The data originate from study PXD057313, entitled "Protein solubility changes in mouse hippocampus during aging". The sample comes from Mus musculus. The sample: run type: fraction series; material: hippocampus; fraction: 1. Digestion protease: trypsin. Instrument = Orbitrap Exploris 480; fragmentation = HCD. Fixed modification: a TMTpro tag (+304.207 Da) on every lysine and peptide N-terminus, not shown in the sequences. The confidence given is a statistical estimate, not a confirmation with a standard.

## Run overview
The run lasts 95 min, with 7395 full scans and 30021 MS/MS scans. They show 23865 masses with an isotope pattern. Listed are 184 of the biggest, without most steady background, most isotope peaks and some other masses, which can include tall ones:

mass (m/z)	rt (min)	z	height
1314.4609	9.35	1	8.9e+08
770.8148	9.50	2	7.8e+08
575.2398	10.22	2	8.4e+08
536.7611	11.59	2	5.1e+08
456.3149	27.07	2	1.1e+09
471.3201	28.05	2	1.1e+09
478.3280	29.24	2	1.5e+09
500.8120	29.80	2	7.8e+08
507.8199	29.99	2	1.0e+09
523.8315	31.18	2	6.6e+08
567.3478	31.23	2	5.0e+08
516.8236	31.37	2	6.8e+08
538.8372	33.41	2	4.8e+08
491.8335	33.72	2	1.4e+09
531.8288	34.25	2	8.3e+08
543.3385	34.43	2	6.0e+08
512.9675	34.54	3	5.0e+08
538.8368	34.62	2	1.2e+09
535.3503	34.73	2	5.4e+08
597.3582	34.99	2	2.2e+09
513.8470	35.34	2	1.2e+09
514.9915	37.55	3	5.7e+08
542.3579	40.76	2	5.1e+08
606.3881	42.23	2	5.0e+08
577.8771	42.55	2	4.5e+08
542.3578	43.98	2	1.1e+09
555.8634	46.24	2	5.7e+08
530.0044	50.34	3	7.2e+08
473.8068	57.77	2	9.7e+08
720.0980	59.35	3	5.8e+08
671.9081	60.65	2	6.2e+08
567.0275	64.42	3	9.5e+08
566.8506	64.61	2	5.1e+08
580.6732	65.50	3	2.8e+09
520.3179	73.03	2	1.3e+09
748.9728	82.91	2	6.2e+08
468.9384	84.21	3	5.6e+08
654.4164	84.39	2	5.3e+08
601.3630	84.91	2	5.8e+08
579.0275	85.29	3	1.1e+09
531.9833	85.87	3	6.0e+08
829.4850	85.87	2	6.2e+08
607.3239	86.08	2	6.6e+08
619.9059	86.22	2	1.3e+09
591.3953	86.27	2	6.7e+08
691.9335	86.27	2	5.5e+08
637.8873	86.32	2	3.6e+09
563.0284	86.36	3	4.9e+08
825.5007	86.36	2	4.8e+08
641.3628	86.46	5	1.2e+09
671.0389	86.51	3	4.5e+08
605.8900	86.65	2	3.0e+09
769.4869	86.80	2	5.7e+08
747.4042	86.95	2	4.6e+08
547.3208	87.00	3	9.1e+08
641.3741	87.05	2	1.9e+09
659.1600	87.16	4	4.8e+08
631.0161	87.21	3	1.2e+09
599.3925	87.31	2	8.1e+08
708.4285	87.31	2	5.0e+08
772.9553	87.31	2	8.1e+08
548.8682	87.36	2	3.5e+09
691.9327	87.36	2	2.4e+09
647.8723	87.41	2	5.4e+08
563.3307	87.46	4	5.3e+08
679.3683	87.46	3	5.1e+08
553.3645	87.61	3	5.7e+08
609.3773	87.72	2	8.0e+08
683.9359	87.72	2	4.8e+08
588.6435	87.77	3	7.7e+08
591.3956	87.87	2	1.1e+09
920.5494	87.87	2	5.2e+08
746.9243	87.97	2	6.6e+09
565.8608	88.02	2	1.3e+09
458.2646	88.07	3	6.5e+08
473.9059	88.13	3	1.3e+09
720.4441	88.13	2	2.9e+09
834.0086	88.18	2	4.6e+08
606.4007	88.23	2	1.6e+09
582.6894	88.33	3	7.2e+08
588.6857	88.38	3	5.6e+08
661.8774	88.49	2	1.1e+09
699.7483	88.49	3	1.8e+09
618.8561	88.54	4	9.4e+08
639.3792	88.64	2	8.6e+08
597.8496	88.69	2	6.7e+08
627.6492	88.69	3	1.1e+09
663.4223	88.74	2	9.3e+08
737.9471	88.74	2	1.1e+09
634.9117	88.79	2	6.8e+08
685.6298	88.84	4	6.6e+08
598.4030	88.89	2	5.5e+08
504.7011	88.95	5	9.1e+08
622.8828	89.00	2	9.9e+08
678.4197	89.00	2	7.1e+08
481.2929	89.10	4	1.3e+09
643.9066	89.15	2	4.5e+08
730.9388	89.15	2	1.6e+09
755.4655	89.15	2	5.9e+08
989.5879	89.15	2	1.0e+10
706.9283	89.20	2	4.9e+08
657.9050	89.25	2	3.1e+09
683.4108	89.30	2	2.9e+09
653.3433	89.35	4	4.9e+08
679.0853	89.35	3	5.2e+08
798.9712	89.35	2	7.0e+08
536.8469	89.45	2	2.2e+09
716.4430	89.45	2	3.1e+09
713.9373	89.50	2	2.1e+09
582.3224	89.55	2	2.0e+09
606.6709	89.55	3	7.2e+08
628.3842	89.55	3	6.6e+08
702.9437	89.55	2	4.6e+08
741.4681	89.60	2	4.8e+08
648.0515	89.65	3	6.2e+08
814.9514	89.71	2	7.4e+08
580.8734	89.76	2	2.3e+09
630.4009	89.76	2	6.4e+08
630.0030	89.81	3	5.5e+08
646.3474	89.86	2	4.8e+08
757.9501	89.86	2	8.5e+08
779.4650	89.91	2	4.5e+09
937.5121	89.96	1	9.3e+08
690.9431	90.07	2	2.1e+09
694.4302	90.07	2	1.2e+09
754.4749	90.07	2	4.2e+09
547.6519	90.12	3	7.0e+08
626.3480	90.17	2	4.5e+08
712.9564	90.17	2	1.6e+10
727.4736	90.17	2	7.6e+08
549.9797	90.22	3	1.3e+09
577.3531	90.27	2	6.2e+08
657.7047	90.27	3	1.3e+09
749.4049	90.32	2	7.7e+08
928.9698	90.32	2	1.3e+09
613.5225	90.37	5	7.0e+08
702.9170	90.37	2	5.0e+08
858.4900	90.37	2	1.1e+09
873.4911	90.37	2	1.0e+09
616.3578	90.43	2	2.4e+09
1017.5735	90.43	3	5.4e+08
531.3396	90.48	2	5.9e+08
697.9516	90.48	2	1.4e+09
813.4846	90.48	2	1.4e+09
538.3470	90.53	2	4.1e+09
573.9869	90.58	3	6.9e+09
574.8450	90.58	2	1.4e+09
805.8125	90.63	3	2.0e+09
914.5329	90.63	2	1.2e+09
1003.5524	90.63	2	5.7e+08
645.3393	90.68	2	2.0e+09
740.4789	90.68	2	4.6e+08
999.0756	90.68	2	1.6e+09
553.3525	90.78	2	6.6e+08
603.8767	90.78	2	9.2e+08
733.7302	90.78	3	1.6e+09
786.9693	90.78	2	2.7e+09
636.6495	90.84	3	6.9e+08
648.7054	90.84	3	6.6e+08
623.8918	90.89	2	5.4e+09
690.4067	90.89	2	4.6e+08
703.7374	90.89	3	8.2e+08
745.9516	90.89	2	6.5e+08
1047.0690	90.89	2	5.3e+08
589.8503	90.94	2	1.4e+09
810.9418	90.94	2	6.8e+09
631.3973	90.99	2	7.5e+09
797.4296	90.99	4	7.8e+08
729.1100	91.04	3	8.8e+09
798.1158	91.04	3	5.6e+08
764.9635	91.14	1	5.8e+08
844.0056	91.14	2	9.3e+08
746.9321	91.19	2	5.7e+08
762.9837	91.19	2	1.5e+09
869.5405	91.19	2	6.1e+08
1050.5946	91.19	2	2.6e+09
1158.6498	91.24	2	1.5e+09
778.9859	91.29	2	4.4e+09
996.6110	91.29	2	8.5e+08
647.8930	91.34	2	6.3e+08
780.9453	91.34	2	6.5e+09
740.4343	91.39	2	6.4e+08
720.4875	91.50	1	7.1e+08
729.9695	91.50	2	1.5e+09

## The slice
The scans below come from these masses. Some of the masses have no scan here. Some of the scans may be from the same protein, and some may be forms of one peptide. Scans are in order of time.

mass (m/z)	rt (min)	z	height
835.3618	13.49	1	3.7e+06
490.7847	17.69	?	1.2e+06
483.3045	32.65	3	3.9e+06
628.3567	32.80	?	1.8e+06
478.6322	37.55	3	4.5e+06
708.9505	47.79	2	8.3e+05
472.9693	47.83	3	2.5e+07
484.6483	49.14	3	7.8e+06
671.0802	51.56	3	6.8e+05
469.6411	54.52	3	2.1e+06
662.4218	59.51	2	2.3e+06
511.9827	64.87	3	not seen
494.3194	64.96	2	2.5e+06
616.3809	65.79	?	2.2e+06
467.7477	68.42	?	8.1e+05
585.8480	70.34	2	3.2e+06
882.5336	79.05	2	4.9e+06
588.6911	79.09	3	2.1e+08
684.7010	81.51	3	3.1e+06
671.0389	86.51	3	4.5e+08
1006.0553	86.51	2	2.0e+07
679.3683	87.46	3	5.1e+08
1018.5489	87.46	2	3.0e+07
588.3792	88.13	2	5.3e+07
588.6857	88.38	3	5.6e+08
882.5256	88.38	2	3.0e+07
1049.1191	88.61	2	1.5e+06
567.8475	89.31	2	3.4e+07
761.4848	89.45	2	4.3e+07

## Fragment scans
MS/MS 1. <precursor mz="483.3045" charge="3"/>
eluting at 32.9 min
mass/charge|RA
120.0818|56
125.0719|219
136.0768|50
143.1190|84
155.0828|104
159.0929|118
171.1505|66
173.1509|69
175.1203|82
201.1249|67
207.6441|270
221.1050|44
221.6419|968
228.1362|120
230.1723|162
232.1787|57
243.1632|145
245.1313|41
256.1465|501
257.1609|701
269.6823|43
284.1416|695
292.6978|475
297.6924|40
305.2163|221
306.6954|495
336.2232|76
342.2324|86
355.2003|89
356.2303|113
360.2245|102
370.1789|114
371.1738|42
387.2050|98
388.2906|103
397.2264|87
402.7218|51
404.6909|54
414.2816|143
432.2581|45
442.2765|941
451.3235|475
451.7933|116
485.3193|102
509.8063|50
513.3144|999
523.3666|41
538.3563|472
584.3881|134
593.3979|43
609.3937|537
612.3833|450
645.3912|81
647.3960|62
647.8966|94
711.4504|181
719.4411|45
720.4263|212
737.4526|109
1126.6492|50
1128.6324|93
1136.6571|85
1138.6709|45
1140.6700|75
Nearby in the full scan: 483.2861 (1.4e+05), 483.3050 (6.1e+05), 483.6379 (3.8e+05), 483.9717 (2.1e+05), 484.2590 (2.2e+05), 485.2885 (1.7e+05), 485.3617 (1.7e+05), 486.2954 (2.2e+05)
Peptide matches:
1. HAVVQASK 0.99
Protein: Copine-2 (Cpne2, P59108)
Identified fragments:
mz,ion
221.64,b1++
228.14,internal VQ
257.16,b2++
269.68,y2++
297.69,b3-H2O++
305.22,whole tag
306.70,b3++
356.23,b4++
360.22,y4-H2O++
414.28,a1+
442.28,b1+
451.32,y1+
485.32,a2+
513.31,b2+
538.36,y2+
584.39,a3+
609.39,y3+
612.38,b3+
711.45,b4+
719.44,y4-H2O+
720.43,y4-NH3+
737.45,y4+

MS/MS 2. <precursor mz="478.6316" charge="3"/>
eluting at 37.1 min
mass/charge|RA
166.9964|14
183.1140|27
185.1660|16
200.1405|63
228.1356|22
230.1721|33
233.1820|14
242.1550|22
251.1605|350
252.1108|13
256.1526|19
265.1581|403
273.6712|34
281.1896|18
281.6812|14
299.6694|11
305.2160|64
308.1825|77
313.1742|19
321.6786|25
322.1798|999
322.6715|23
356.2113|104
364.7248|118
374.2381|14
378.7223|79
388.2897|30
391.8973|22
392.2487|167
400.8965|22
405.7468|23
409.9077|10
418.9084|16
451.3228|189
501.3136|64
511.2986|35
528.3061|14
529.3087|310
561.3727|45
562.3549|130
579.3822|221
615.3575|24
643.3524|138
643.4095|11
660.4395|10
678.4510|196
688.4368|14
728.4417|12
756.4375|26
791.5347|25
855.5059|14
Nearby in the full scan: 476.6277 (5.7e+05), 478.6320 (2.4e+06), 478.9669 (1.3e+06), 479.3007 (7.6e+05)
Peptide matches:
1. SHNIVQK 0.99
Protein: Inositol 1,4,5-trisphosphate-gated calcium channel ITPR1 (Itpr1, P11881)
Identified fragments:
mz,ion
200.14,internal NI-CO
228.14,internal NI
252.11,internal HN
256.15,b2-H2O++
265.16,b2++
281.68,y2-NH3++
305.22,whole tag
313.17,b3-H2O++
322.18,b3++
378.72,b4++
392.25,b1+
451.32,y1+
501.31,a2+
511.30,b2-H2O+
529.31,b2+
561.37,y2-H2O+
562.35,y2-NH3+
579.38,y2+
615.36,a3+
643.35,b3+
660.44,y3-H2O+
678.45,y3+
728.44,a4+
756.44,b4+
791.53,y4+
855.51,b5+

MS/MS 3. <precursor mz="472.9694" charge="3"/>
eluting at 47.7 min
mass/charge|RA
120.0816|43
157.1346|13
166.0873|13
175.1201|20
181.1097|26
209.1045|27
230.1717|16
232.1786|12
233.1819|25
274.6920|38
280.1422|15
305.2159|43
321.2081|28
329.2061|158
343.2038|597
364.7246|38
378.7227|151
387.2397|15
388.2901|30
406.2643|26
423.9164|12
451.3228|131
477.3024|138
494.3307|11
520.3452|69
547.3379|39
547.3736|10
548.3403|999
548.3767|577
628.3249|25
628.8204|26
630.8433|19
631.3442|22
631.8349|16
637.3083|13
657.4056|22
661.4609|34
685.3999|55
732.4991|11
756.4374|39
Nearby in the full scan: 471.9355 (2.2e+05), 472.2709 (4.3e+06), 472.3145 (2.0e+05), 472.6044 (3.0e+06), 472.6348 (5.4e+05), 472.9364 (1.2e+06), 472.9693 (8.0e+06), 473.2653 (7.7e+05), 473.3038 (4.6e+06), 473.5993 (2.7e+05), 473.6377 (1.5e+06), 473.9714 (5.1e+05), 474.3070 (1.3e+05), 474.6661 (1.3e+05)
Peptide matches:
1. TAAHAIPK 0.99
Protein: AP-3 complex subunit beta-2 (Ap3b2, Q9JME5)
Identified fragments:
mz,ion
181.11,internal AH-CO
209.10,internal AH
274.69,y2++
280.14,internal AAH
305.22,whole tag
343.20,b4++
378.72,b5++
406.26,b1+
451.32,y1+
477.30,b2+
520.35,a3+
548.34,b3+
548.38,y2+
657.41,a4+
661.46,y3+
685.40,b4+
732.50,y4+
756.44,b5+

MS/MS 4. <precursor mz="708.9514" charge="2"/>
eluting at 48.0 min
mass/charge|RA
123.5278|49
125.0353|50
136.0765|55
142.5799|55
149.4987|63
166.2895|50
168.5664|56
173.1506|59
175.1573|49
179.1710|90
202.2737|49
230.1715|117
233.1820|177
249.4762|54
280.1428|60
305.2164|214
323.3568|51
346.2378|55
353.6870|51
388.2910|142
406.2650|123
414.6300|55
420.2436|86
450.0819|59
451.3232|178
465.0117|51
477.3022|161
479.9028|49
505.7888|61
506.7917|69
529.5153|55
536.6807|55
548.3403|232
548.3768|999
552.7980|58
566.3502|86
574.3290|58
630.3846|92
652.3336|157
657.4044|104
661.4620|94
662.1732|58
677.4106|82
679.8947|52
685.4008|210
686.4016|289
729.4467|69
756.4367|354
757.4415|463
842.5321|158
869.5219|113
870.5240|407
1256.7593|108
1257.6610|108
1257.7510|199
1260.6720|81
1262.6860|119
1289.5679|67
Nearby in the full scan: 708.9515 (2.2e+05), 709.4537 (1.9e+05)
The same neutral mass as scan 3, in a different charge state and at about the same time. Shared peaks include scan 3's b1+, b2+, b3+, b4+, b5+, y1+, y2+ and y3+.
Peptide matches:
1. TAAHAIPK 0.99
Protein: AP-3 complex subunit beta-2 (Ap3b2, Q9JME5)
Identified fragments:
mz,ion
280.14,internal AAH
305.22,whole tag
406.27,b1+
451.32,y1+
477.30,b2+
548.34,b3+
548.38,y2+
657.40,a4+
661.46,y3+
685.40,b4+
756.44,b5+
869.52,b6+

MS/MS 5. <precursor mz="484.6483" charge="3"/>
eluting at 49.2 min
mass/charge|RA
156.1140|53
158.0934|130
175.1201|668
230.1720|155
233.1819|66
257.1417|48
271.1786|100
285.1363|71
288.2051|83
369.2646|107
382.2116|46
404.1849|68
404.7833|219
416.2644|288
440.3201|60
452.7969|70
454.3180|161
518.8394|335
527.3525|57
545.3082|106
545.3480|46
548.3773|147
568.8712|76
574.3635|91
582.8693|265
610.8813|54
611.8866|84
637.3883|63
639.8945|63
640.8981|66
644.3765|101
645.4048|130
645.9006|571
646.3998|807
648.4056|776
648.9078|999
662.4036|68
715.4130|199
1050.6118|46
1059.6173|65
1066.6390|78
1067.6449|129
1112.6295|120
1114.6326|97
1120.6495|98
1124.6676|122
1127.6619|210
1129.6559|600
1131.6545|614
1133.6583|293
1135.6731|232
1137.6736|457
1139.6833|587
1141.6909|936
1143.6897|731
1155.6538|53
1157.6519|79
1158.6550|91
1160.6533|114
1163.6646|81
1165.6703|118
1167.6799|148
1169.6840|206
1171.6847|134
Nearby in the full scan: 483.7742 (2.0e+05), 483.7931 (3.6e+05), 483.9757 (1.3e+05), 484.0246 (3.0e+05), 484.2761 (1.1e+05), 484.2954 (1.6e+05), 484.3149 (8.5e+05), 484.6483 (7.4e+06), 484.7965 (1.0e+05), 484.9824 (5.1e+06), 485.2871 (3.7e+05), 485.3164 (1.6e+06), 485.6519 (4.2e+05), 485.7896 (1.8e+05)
Peptide matches:
1. KAVEQIR 0.80
2. KAVEQLR 0.15
Protein: Splicing factor 1 (Sf1, Q64213) (or a close relative)
Identified fragments (best match):
mz,ion
158.09,y1-NH3+
175.12,y1+
271.18,y2-NH3+
288.21,y2+
369.26,b1++
404.78,b2++
416.26,y3+
454.32,b3++
518.84,b4++
545.31,y4+
582.87,b5++
644.38,y5+
715.41,y6+

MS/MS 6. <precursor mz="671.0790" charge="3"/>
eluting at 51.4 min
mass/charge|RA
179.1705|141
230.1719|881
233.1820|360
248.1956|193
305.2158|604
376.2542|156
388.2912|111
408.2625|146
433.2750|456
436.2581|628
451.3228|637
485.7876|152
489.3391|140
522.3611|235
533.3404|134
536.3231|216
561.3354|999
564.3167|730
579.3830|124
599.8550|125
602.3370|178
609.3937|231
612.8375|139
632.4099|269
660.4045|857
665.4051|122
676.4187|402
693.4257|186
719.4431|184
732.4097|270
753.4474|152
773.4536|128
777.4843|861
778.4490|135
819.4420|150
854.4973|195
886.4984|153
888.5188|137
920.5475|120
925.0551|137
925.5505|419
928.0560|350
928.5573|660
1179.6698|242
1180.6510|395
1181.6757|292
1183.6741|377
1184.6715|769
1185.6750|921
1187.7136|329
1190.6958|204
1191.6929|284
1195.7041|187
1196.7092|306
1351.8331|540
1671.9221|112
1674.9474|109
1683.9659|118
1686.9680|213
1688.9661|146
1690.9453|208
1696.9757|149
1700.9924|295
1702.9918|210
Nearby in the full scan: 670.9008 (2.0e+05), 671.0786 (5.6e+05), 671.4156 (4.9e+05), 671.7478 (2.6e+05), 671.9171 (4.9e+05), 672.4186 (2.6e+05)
Peptide matches:
1. QQVPEKNQK 0.99
Protein: Ras-related protein M-Ras (Mras, O08989)
Identified fragments:
mz,ion
305.22,whole tag
433.28,b1+
451.32,y1+
533.34,a2+
561.34,b2+
579.38,y2+
632.41,a3+
660.40,b3+
665.41,parent-NH3+++
676.42,y6++
693.43,y3+
773.45,internal PEKN
886.50,b5+
1351.83,y6+
Apparently also in the isolation window: MQPASAK (2+), giving y2+ 522.36, b2+ 564.32, y3+ 609.39, b4+ 732.41, y5+ 777.48, b5+ 819.44

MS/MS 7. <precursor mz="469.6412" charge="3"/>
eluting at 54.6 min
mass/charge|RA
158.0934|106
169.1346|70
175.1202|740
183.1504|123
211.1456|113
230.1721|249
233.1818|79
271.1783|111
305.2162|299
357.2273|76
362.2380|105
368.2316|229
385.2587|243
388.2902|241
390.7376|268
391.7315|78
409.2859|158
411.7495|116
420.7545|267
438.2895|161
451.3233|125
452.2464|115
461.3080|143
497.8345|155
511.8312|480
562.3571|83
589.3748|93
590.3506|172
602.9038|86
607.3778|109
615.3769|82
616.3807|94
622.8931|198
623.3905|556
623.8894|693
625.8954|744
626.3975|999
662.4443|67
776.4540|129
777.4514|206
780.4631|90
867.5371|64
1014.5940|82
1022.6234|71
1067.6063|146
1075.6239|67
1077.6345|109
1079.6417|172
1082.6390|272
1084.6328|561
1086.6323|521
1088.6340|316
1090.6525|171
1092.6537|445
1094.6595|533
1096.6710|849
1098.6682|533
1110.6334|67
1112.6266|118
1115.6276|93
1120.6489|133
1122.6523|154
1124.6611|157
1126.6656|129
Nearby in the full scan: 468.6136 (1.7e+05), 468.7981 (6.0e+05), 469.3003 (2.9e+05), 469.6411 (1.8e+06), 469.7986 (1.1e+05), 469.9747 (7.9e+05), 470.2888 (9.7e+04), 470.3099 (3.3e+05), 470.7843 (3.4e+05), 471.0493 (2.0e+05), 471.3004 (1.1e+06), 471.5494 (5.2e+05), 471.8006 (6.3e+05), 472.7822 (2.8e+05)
Peptide matches:
1. GVEKPLR 0.95
Protein: Insulin-like growth factor-binding protein 4 (Igfbp4, P47879)
Identified fragments:
mz,ion
158.09,y1-NH3+
175.12,y1+
271.18,y2-NH3+
305.22,whole tag
362.24,b1+
368.23,y3-NH3+
385.26,y3+
409.29,y4++
461.31,b2+
511.83,b4++
562.36,a3+
590.35,b3+

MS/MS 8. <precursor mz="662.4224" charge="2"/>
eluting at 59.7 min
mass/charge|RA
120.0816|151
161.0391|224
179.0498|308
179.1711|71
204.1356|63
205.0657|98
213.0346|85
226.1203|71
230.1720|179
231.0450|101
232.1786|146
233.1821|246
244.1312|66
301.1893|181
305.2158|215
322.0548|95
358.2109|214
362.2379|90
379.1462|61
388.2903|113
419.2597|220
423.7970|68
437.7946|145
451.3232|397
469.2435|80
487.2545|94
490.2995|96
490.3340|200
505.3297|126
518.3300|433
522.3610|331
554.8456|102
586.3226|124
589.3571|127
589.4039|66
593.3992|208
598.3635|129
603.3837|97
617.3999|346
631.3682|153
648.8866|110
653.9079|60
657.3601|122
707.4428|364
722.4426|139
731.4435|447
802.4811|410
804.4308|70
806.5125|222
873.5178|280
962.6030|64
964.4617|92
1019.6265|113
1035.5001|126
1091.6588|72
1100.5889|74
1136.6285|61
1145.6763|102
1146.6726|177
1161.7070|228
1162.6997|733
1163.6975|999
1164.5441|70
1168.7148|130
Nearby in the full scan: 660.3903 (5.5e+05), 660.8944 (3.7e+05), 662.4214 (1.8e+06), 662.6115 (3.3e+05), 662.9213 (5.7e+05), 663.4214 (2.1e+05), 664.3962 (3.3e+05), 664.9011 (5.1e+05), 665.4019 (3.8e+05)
Peptide matches:
1. GGVVNAAK 0.99
Protein: U2 snRNP-associated SURP motif-containing protein (U2surp, Q6NV83)
Identified fragments:
mz,ion
305.22,whole tag
362.24,b1+
419.26,b2+
451.32,y1+
490.33,a3+
505.33,y2-NH3+
518.33,b3+
522.36,y2+
589.40,a4+
593.40,y3+
617.40,b4+
653.91,parent-NH3++
707.44,y4+
731.44,b5+
802.48,b6+
806.51,y5+
873.52,b7+
962.60,y7+

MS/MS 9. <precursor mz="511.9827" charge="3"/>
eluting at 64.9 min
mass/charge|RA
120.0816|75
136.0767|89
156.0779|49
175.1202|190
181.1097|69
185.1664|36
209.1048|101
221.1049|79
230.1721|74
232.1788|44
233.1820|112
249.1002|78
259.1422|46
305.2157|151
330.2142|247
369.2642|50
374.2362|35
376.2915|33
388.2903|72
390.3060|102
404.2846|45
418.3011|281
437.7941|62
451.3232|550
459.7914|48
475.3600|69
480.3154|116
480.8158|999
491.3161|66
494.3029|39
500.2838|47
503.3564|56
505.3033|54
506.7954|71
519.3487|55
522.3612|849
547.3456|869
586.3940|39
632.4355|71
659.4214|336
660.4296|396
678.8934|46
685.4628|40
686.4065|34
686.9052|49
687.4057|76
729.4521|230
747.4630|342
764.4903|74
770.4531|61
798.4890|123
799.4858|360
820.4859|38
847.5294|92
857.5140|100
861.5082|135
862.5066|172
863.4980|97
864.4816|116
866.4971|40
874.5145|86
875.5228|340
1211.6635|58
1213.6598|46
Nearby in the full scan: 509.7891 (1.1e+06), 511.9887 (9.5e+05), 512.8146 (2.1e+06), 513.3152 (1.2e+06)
Peptide matches:
1. IEISQHAK 0.99
Protein: Large ribosomal subunit protein eL43 (Rpl37a, P61514)
Identified fragments:
mz,ion
181.11,internal HA-CO
209.10,internal HA
305.22,whole tag
330.21,y3++
390.31,a1+
418.30,b1+
451.32,y1+
494.30,y6++
506.80,b6++
519.35,a2+
522.36,y2+
547.35,b2+
632.44,a3+
659.42,y3+
660.43,b3+
729.45,b4-H2O+
747.46,b4+
770.45,y4-NH3+
847.53,a5+
857.51,b5-H2O+
874.51,y5+
875.52,b5+

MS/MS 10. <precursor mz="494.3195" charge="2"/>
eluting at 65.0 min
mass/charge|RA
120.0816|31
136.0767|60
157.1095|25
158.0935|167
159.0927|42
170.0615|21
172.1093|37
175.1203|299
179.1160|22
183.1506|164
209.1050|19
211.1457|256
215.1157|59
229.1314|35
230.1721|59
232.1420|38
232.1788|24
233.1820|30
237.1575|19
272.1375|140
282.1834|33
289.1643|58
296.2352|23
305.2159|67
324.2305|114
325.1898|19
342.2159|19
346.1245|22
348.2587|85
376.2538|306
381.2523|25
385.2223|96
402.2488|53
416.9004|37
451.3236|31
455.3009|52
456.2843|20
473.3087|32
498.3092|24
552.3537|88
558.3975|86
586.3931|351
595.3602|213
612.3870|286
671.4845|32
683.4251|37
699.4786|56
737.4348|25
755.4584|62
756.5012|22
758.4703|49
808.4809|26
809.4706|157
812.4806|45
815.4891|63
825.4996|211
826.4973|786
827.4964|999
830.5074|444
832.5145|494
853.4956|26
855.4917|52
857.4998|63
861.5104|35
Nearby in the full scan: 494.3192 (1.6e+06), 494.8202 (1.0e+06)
Peptide matches:
1. APLIGGR 0.99
Protein: Protein phosphatase 1 regulatory inhibitor subunit 16B (Ppp1r16b, Q8VHQ3)
Identified fragments:
mz,ion
157.11,y1-H2O+
158.09,y1-NH3+
175.12,y1+
215.12,y2-NH3+
232.14,y2+
272.14,y3-NH3+
289.16,y3+
305.22,whole tag
324.23,internal PLI
348.26,a1+
376.25,b1+
381.25,internal PLIG
385.22,y4-NH3+
402.25,y4+
455.30,b2-H2O+
473.31,b2+
498.31,y5-NH3+
558.40,a3+
586.39,b3+
595.36,y6-NH3+
612.39,y6+
671.48,a4+
699.48,b4+
756.50,b5+

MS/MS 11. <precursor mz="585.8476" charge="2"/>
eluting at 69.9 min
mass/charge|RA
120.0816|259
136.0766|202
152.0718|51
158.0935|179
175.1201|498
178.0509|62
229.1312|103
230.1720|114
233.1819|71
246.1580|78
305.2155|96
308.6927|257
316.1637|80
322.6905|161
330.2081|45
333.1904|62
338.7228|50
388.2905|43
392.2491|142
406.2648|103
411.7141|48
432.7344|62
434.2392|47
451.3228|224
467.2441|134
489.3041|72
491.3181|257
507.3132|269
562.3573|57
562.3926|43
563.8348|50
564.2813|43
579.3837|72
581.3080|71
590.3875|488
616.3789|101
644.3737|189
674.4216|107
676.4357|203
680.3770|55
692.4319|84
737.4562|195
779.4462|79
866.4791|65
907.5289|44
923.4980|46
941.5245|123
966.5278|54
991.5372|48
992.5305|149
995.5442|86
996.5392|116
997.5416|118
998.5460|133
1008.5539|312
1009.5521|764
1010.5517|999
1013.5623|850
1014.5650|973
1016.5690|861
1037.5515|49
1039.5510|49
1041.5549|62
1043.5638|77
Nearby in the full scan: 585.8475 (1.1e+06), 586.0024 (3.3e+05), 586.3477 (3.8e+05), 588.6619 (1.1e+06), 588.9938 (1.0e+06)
Peptide matches:
1. SVVFTSAR 0.99
Protein: Carbonic anhydrase 14 (Ca14, Q9WVT6)
Identified fragments:
mz,ion
120.08,imm(F)
158.09,y1-NH3+
175.12,y1+
229.13,y2-NH3+
246.16,y2+
305.22,whole tag
316.16,y3-NH3+
333.19,y3+
392.25,b1+
434.24,y4+
491.32,b2+
562.39,a3+
564.28,y5-NH3+
581.31,y5+
590.39,b3+
680.38,y6+
737.46,b4+
779.45,y7+
907.53,b6-H2O+

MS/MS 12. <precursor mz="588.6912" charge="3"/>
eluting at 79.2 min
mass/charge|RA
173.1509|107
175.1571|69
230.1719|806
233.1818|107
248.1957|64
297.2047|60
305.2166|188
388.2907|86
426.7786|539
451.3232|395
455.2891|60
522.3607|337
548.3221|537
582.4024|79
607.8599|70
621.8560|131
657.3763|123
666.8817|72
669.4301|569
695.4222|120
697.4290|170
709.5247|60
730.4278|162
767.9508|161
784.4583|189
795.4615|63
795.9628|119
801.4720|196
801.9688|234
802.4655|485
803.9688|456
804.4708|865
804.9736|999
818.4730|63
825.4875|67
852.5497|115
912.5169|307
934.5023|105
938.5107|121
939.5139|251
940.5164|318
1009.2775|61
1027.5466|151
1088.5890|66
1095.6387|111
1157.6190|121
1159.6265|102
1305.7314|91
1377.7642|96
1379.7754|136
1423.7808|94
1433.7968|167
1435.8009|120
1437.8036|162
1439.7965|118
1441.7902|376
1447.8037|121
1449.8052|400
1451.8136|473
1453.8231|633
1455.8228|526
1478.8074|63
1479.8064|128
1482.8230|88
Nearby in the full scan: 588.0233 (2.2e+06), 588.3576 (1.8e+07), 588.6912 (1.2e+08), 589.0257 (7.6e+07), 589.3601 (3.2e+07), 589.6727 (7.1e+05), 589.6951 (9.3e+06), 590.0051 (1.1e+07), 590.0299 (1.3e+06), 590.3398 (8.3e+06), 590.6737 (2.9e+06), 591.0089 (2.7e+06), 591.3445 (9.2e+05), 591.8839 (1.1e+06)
Peptide matches:
1. KDGADFAK 0.99
Protein: Fructose-bisphosphate aldolase A (Aldoa, P05064) (or a close relative)
Identified fragments:
mz,ion
305.22,whole tag
426.78,b2++
451.32,y1+
455.29,b3++
522.36,y2+
548.32,b5++
621.86,b6++
657.38,b7++
669.43,y3+
709.52,a1+
784.46,y4+
852.55,b2+
912.52,y6+
1027.55,y7+
1095.64,b5+

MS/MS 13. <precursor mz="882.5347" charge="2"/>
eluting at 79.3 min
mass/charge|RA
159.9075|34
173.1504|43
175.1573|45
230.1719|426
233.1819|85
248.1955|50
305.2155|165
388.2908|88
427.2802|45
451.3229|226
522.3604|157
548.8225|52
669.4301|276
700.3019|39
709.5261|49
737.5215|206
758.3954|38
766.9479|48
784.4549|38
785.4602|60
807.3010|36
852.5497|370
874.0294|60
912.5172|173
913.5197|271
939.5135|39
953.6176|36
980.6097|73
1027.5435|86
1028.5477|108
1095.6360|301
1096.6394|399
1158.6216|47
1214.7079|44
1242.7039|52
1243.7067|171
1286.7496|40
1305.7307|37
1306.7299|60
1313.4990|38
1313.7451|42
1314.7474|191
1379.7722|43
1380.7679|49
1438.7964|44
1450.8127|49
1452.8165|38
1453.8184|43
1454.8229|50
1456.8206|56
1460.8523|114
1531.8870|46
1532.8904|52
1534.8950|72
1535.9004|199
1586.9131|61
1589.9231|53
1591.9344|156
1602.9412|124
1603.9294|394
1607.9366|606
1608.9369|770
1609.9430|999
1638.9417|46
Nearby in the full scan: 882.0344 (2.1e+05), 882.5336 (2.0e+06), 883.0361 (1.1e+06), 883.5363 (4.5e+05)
Same neutral mass as scan 12, in a different charge state and at about the same time. Shared peaks include scan 12's b2+, b5+, y1+, y2+, y3+, y4+, y6+ and y7+.
Peptide matches:
1. KDGADFAK 0.99
Protein: Fructose-bisphosphate aldolase A (Aldoa, P05064) (or a close relative)
Identified fragments:
mz,ion
305.22,whole tag
451.32,y1+
522.36,y2+
669.43,y3+
709.53,a1+
737.52,b1+
784.45,y4+
852.55,b2+
912.52,y6+
980.61,b4+
1027.54,y7+
1028.55,y7+ isotope
1095.64,b5+
1096.64,b5+ isotope
1214.71,a6+
1242.70,b6+
1313.75,b7+

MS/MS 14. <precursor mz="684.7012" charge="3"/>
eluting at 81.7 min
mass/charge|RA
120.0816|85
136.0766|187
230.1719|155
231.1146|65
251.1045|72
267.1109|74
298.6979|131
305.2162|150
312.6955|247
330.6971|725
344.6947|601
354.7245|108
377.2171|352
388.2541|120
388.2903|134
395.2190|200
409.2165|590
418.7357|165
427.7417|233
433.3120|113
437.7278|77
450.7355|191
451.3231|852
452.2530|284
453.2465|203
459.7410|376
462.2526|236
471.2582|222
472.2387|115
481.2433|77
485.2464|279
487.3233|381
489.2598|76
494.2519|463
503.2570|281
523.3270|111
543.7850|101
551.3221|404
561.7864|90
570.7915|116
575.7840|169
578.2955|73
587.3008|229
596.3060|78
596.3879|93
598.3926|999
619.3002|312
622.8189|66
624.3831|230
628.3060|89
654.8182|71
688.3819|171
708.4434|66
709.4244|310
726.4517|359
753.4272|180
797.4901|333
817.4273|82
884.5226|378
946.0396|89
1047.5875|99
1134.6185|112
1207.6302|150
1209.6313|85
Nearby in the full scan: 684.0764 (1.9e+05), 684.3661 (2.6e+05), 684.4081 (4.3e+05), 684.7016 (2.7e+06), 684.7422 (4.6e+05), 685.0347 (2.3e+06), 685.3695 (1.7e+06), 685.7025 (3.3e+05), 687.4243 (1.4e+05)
Peptide matches:
1. M[Oxidation]VHETSYSAQFK 0.99
Protein: Microtubule-associated protein 6 (Map6, Q7TSJ2)
Identified fragments:
mz,ion
120.08,imm(F)
136.08,imm(Y)
251.10,internal SY
267.11,internal HE
305.22,whole tag
344.69,b3++
409.22,b4++
433.31,y1-H2O+
450.74,b5-H2O++
451.32,y1+
452.25,b1+
459.74,b5++
487.32,b2-CH4SO+
494.25,b6-H2O++
503.26,b6++
523.33,a2+
551.32,b2+
575.78,b7-H2O++
598.39,y2+
619.30,b8-H2O++
624.38,b3-CH4SO+
628.31,b8++
654.82,b9-H2O++
688.38,b3+
708.44,y3-H2O+
709.42,y3-NH3+
726.45,y3+
753.43,b4-CH4SO+
797.49,y4+
817.43,b4+
884.52,y5+
1047.59,y6+
1134.62,y7+

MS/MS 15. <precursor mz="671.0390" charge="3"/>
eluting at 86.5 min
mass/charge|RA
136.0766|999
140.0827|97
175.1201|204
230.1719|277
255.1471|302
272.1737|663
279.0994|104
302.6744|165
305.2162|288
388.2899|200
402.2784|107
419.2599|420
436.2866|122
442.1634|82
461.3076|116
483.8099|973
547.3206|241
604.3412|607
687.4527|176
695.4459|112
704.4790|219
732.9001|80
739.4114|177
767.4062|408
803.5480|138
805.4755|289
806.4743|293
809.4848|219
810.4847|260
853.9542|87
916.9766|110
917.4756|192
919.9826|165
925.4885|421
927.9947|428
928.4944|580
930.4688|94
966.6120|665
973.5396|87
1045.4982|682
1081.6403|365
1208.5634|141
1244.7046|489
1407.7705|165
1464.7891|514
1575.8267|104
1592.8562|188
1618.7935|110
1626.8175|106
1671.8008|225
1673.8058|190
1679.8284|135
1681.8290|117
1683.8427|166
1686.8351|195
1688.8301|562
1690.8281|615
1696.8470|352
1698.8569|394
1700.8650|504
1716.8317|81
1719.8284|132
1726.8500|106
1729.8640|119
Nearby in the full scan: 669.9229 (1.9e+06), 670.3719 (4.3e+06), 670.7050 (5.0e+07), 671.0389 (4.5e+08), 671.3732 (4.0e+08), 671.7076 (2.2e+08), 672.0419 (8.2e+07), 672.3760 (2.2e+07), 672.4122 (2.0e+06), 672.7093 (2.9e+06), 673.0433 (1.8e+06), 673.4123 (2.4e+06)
Peptide matches:
1. NQGYYDYVKPR 0.99
Protein: 2-oxoglutarate dehydrogenase complex component E1 (Ogdh, Q60597)
Identified fragments:
mz,ion
136.08,imm(Y)
175.12,y1+
255.15,y2-NH3+
272.17,y2+
279.10,internal YD
305.22,whole tag
402.28,y4++
419.26,b1+
442.16,internal YYD
483.81,y5++
547.32,b2+
604.34,b3+
687.45,y3-NH3+
695.45,internal YVK
704.48,y3+
732.90,y9++
739.41,a4+
767.41,b4+
803.55,y4+
930.47,b5+
966.61,y5+
1045.50,b6+
1081.64,y6+
1208.56,b7+
1244.70,y7+
1407.77,y8+
1464.79,y9+
1575.83,y10-NH3+
1592.86,y10+

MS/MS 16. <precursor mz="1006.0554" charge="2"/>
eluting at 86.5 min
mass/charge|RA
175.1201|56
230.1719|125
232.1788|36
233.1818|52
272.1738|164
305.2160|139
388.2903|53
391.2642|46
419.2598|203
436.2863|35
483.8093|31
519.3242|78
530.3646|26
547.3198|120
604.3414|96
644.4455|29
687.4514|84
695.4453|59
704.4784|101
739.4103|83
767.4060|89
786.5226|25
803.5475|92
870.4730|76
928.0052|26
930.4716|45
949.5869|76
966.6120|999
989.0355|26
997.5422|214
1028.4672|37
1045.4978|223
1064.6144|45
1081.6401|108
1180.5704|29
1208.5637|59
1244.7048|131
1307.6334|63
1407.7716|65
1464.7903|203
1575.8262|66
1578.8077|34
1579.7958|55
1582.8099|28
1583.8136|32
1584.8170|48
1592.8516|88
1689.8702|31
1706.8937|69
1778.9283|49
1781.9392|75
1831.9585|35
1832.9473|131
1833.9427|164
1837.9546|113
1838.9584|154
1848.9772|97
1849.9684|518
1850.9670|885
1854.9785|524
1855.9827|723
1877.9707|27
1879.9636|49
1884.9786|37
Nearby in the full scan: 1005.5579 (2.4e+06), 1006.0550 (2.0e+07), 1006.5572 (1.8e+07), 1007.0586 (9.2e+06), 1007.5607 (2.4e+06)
The same neutral mass as scan 15, in a different charge state and at about the same time. Recurring here: scan 15's y4+, y5+, y5++, y6+, y7+, y8+, y9+ and y10+.
Peptide matches:
1. NQGYYDYVKPR 0.99
Protein: 2-oxoglutarate dehydrogenase complex component E1 (Ogdh, Q60597)
Identified fragments:
mz,ion
175.12,y1+
272.17,y2+
305.22,whole tag
391.26,a1+
419.26,b1+
483.81,y5++
519.32,a2+
530.36,internal KP
547.32,b2+
604.34,b3+
687.45,y3-NH3+
695.45,internal YVK
704.48,y3+
739.41,a4+
767.41,b4+
786.52,y4-NH3+
803.55,y4+
870.47,b9++
930.47,b5+
949.59,y5-NH3+
966.61,y5+
997.54,parent-NH3++
1028.47,b6-NH3+
1045.50,b6+
1064.61,y6-NH3+
1081.64,y6+
1180.57,a7+
1208.56,b7+
1244.70,y7+
1307.63,b8+
1407.77,y8+
1464.79,y9+
1575.83,y10-NH3+
1592.85,y10+

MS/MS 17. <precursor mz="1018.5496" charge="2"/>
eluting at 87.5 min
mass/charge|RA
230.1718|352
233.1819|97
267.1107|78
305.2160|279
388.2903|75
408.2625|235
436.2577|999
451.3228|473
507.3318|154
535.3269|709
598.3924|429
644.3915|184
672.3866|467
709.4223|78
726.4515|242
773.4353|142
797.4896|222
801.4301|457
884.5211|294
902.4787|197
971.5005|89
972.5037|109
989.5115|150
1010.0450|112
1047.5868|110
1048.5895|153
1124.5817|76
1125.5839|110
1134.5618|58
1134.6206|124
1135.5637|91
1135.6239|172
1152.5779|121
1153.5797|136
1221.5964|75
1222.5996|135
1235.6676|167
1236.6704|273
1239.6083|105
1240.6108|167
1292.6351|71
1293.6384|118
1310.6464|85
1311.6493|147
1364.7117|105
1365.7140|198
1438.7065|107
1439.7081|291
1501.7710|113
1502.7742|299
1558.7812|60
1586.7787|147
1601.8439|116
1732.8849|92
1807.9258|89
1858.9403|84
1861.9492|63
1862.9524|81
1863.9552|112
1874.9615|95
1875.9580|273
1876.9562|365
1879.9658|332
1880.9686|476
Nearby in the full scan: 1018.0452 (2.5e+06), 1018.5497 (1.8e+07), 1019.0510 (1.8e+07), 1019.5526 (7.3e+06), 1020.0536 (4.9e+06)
Against scan 14, this peptide measures about 16.00 Da lighter. Shared peaks include that scan's y1+, y2+, y3+, y4+, y5+, y6+ and y7+. Shifted by that mass: scan 14's b1+ to 436.26, b2+ to 535.33, b3+ to 672.39, b4+ to 801.43.
Peptide matches:
1. MVHETSYSAQFK 0.99
Protein: Microtubule-associated protein 6 (Map6, Q7TSJ2)
Identified fragments:
mz,ion
267.11,internal HE
305.22,whole tag
408.26,a1+
436.26,b1+
451.32,y1+
507.33,a2+
535.33,b2+
598.39,y2+
644.39,a3+
672.39,b3+
709.42,y3-NH3+
726.45,y3+
773.44,a4+
797.49,y4+
801.43,b4+
884.52,y5+
902.48,b5+
971.50,b6-H2O+
989.51,b6+
1010.05,parent-NH3++
1047.59,y6+
1124.58,a7+
1134.56,b7-H2O+
1134.62,y7+
1135.62,y7+ isotope
1152.58,b7+
1153.58,b7+ isotope
1221.60,b8-H2O+
1235.67,y8+
1239.61,b8+
1292.64,b9-H2O+
1310.65,b9+
1364.71,y9+
1438.71,b10+
1501.77,y10+

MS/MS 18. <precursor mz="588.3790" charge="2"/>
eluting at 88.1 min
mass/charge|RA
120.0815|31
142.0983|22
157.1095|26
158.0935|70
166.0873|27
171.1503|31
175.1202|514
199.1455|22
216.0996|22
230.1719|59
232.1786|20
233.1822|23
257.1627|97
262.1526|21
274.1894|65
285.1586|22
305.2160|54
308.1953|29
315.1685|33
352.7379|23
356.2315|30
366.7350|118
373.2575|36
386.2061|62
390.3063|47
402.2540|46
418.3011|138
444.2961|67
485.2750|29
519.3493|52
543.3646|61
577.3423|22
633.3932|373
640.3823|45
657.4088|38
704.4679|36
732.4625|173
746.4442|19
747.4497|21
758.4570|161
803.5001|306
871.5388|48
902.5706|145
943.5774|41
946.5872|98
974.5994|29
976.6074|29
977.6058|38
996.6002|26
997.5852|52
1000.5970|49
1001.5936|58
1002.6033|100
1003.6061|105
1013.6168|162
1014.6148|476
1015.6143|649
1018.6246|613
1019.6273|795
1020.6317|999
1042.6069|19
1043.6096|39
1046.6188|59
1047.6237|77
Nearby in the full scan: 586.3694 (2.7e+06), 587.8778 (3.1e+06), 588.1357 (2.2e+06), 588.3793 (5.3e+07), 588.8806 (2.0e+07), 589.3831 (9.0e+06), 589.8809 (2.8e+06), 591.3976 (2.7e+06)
Peptide matches:
1. LTNVAVVR 0.99
Protein: Ribosome maturation protein SBDS (Sbds, P70122)
Identified fragments:
mz,ion
157.11,y1-H2O+
158.09,y1-NH3+
175.12,y1+
257.16,y2-NH3+
274.19,y2+
285.16,internal NVA
305.22,whole tag
315.17,internal TNV
356.23,y3-NH3+
373.26,y3+
386.21,internal TNVA
390.31,a1+
418.30,b1+
444.30,y4+
519.35,b2+
543.36,y5+
633.39,b3+
640.38,y6-NH3+
657.41,y6+
704.47,a4+
732.46,b4+
758.46,y7+
803.50,b5+
902.57,b6+

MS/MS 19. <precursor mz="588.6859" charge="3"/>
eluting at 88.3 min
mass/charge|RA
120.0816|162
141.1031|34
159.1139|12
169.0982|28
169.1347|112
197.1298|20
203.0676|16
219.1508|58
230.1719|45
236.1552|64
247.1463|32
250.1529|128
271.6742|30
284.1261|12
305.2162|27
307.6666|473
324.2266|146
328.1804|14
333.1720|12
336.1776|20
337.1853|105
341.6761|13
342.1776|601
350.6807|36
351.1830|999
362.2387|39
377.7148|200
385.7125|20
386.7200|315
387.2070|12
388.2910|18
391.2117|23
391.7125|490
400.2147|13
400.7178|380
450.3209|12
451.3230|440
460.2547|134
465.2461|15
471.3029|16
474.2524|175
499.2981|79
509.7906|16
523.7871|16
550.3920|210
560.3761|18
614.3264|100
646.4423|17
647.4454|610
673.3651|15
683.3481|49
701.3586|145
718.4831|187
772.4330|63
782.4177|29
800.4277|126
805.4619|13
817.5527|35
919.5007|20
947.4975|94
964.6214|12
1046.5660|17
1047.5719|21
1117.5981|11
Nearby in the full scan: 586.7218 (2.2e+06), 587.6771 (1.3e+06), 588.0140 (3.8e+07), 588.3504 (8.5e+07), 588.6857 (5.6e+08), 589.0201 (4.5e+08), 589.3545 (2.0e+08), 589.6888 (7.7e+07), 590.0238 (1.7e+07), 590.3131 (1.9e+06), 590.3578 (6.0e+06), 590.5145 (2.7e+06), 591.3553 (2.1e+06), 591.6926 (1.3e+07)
Peptide matches:
1. GHDSVFVAPVK 0.99
Protein: Microtubule-associated protein 6 (Map6, Q7TSJ2)
Identified fragments:
mz,ion
120.08,imm(F)
141.10,internal AP-CO
169.10,internal AP
169.13,internal PV-CO
197.13,internal PV
203.07,internal DS
219.15,internal VF-CO
247.15,internal VF
250.15,b2++
305.22,whole tag
307.67,b3++
324.23,y3++
342.18,b4-H2O++
351.18,b4++
362.24,b1+
391.71,b5-H2O++
400.72,b5++
451.32,y1+
465.25,b6-H2O++
471.30,a2+
474.25,b6++
499.30,b2+
523.79,b7++
550.39,y2+
614.33,b3+
647.45,y3+
673.37,a4+
683.35,b4-H2O+
701.36,b4+
718.48,y4+
772.43,a5+
782.42,b5-H2O+
800.43,b5+
817.55,y5+
919.50,a6+
947.50,b6+
964.62,y6+
1046.57,b7+
1047.57,b7+ isotope
1117.60,b8+

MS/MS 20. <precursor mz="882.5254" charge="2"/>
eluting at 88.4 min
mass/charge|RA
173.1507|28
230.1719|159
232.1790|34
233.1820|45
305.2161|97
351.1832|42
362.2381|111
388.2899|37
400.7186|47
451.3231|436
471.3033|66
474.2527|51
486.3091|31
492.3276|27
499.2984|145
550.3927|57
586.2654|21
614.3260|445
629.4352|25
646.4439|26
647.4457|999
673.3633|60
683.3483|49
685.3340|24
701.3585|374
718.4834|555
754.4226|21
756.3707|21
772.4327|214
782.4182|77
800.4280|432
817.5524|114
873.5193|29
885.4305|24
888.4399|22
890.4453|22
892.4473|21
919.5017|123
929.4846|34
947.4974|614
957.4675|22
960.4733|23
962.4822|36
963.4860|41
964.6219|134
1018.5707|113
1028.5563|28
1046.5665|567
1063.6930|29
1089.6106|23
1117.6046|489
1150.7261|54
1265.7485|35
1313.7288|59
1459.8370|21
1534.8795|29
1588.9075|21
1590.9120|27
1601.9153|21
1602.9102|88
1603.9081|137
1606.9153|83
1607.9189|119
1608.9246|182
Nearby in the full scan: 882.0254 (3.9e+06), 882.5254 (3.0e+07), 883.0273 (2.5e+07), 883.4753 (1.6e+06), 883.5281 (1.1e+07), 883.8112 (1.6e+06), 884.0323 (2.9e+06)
Same neutral mass as scan 19, in a different charge state and at about the same time. The peaks in common include scan 19's b7+, b8+, y1+, y2+, y3+, y4+, y5+ and y6+.
Peptide matches:
1. GHDSVFVAPVK 0.99
Protein: Microtubule-associated protein 6 (Map6, Q7TSJ2)
Identified fragments:
mz,ion
305.22,whole tag
362.24,b1+
400.72,b5++
451.32,y1+
471.30,a2+
474.25,b6++
499.30,b2+
550.39,y2+
614.33,b3+
629.44,y3-H2O+
647.45,y3+
673.36,a4+
683.35,b4-H2O+
701.36,b4+
718.48,y4+
772.43,a5+
782.42,b5-H2O+
800.43,b5+
817.55,y5+
873.52,parent-H2O++
919.50,a6+
929.48,b6-H2O+
947.50,b6+
964.62,y6+
1018.57,a7+
1028.56,b7-H2O+
1046.57,b7+
1063.69,y7+
1089.61,a8+
1117.60,b8+
1150.73,y8+
1265.75,y9+
1313.73,b10+

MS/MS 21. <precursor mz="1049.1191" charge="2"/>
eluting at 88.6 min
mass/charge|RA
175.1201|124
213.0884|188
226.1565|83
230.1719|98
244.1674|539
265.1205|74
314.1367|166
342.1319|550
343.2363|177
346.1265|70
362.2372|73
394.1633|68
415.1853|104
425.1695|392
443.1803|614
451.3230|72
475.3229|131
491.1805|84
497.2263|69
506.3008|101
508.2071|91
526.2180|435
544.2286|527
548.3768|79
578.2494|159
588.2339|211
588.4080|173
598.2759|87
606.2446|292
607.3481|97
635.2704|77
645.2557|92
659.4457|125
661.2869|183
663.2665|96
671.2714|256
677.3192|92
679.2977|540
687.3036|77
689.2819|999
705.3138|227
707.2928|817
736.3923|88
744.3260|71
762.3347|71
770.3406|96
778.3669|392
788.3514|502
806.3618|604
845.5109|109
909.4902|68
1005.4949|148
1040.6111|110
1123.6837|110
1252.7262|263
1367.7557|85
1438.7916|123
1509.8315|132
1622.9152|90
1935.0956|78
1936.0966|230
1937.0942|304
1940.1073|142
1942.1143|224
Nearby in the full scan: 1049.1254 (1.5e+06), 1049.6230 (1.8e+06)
Peptide matches:
1. GILAADESTGSIAKR 0.90
Protein: Fructose-bisphosphate aldolase A (Aldoa, P05064)
Identified fragments:
mz,ion
175.12,y1+
362.24,b1+
475.32,b2+
588.41,b3+
659.45,b4+
845.51,b6+
1040.61,parent-NH3++
1123.68,y8+
1252.73,y9+
1367.76,y10+
1438.79,y11+
1509.83,y12+
1622.92,y13+

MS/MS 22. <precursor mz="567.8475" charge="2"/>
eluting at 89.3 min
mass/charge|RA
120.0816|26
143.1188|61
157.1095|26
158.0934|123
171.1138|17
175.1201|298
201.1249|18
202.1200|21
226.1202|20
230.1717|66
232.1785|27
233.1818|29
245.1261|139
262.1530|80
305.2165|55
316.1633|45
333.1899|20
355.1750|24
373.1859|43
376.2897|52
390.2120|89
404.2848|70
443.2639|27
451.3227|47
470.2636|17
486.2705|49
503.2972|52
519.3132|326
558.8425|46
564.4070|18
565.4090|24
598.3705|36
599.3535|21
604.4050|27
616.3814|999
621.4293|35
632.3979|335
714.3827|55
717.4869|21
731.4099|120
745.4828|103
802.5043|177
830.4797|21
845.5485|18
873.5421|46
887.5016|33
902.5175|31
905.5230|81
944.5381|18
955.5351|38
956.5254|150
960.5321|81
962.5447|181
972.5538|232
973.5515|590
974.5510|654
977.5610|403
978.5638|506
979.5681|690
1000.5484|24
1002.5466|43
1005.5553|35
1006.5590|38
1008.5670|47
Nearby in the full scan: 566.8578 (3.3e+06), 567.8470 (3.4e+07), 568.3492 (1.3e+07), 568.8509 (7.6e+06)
Peptide matches:
1. VDLLGASR 0.99
Protein: Islet cell autoantigen 1 (Ica1, P97411) (or a close relative)
Identified fragments:
mz,ion
143.12,internal LG-CO
157.11,y1-H2O+
158.09,y1-NH3+
171.11,internal LG
175.12,y1+
245.13,y2-NH3+
262.15,y2+
305.22,whole tag
316.16,y3-NH3+
333.19,y3+
373.19,y4-NH3+
376.29,a1+
390.21,y4+
404.28,b1+
486.27,y5-NH3+
503.30,y5+
519.31,b2+
558.84,parent-H2O++
598.37,y6-H2O+
599.35,y6-NH3+
604.41,a3+
616.38,y6+
632.40,b3+
714.38,y7-NH3+
717.49,a4+
731.41,y7+
745.48,b4+
802.50,b5+
845.55,a6+
873.54,b6+

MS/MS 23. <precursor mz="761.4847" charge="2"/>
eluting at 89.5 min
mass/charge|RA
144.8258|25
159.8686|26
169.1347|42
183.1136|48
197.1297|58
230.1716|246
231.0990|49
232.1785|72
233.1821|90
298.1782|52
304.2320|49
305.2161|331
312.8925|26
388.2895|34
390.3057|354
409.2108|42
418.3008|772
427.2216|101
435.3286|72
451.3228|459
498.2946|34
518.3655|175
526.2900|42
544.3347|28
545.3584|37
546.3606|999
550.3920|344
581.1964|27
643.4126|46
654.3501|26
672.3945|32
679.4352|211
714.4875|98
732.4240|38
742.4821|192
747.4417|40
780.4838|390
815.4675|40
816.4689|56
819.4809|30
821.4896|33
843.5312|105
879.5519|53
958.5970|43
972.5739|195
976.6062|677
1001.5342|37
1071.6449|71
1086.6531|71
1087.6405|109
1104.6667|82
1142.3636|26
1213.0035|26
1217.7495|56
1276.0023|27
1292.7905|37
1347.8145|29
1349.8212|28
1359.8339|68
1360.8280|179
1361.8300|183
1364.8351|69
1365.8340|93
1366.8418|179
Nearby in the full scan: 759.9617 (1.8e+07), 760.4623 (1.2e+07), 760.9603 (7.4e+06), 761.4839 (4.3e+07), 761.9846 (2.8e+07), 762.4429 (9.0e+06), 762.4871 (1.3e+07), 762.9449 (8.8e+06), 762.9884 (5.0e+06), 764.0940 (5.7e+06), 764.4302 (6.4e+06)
Peptide matches:
1. LQPVTEVK 0.99
Protein: Ral GTPase-activating protein subunit alpha-1 (Ralgapa1, Q6GYP7)
Identified fragments:
mz,ion
169.13,internal PV-CO
197.13,internal PV
231.10,internal TE
298.18,internal PVT
305.22,whole tag
390.31,a1+
418.30,b1+
427.22,internal PVTE
451.32,y1+
518.37,a2+
526.29,internal PVTEV
546.36,b2+
550.39,y2+
643.41,b3+
679.44,y3+
714.49,a4+
742.48,b4+
780.48,y4+
843.53,b5+
879.55,y5+
958.60,y6-H2O+
972.57,b6+
976.61,y6+
1071.64,b7+
1086.65,y7-H2O+
1087.64,y7-NH3+
1104.67,y7+

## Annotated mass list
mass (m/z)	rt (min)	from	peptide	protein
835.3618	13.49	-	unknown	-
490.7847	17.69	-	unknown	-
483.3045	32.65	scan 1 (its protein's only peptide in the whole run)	HAVVQASK	Cpne2 (rests on one peptide)
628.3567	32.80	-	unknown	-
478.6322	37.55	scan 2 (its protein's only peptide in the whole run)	SHNIVQK	Itpr1 (rests on one peptide)
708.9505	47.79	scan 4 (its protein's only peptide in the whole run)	TAAHAIPK	Ap3b2 (rests on one peptide)
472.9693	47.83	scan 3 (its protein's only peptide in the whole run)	TAAHAIPK	Ap3b2 (rests on one peptide)
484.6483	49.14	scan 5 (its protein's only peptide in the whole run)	KAVEQIR (I or L uncertain)	Sf1 (or a close relative) (rests on one peptide)
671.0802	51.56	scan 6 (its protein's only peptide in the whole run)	QQVPEKNQK	Mras (rests on one peptide)
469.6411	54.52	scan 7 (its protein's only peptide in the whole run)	GVEKPLR	Igfbp4 (rests on one peptide)
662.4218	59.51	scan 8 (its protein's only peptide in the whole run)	GGVVNAAK	U2surp (rests on one peptide)
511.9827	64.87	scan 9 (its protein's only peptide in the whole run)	IEISQHAK	Rpl37a (rests on one peptide)
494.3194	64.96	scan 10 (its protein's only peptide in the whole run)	APLIGGR	Ppp1r16b (rests on one peptide)
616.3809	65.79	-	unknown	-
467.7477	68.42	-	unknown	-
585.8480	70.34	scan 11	SVVFTSAR	Ca14
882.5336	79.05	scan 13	KDGADFAK	Aldoa (or a close relative)
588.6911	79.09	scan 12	KDGADFAK	Aldoa (or a close relative)
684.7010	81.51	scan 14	M[Oxidation]VHETSYSAQFK	Map6
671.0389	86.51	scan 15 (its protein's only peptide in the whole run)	NQGYYDYVKPR	Ogdh (rests on one peptide)
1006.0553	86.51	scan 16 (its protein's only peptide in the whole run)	NQGYYDYVKPR	Ogdh (rests on one peptide)
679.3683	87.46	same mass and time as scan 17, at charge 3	MVHETSYSAQFK	Map6
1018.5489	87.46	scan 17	MVHETSYSAQFK	Map6
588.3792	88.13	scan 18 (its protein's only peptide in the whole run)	LTNVAVVR	Sbds (rests on one peptide)
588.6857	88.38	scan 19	GHDSVFVAPVK	Map6
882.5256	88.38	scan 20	GHDSVFVAPVK	Map6
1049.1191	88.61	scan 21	GILAADESTGSIAKR	Aldoa
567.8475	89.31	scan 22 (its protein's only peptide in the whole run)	VDLLGASR	Ica1 (or a close relative) (rests on one peptide)
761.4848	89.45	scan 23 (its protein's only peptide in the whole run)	LQPVTEVK	Ralgapa1 (rests on one peptide)

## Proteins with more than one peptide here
- Scans 12, 13 and 21: 2 peptides of Fructose-bisphosphate aldolase A (Aldoa, P05064). These scans cover residues 29-43 and 140-147 of its 364 residues. 1 of the peptides could also come from a close relative.
- Scans 14, 17, 19 and 20: 2 peptides of Microtubule-associated protein 6 (Map6, Q7TSJ2). These scans cover residues 459-470 and 786-796 of its 906 residues.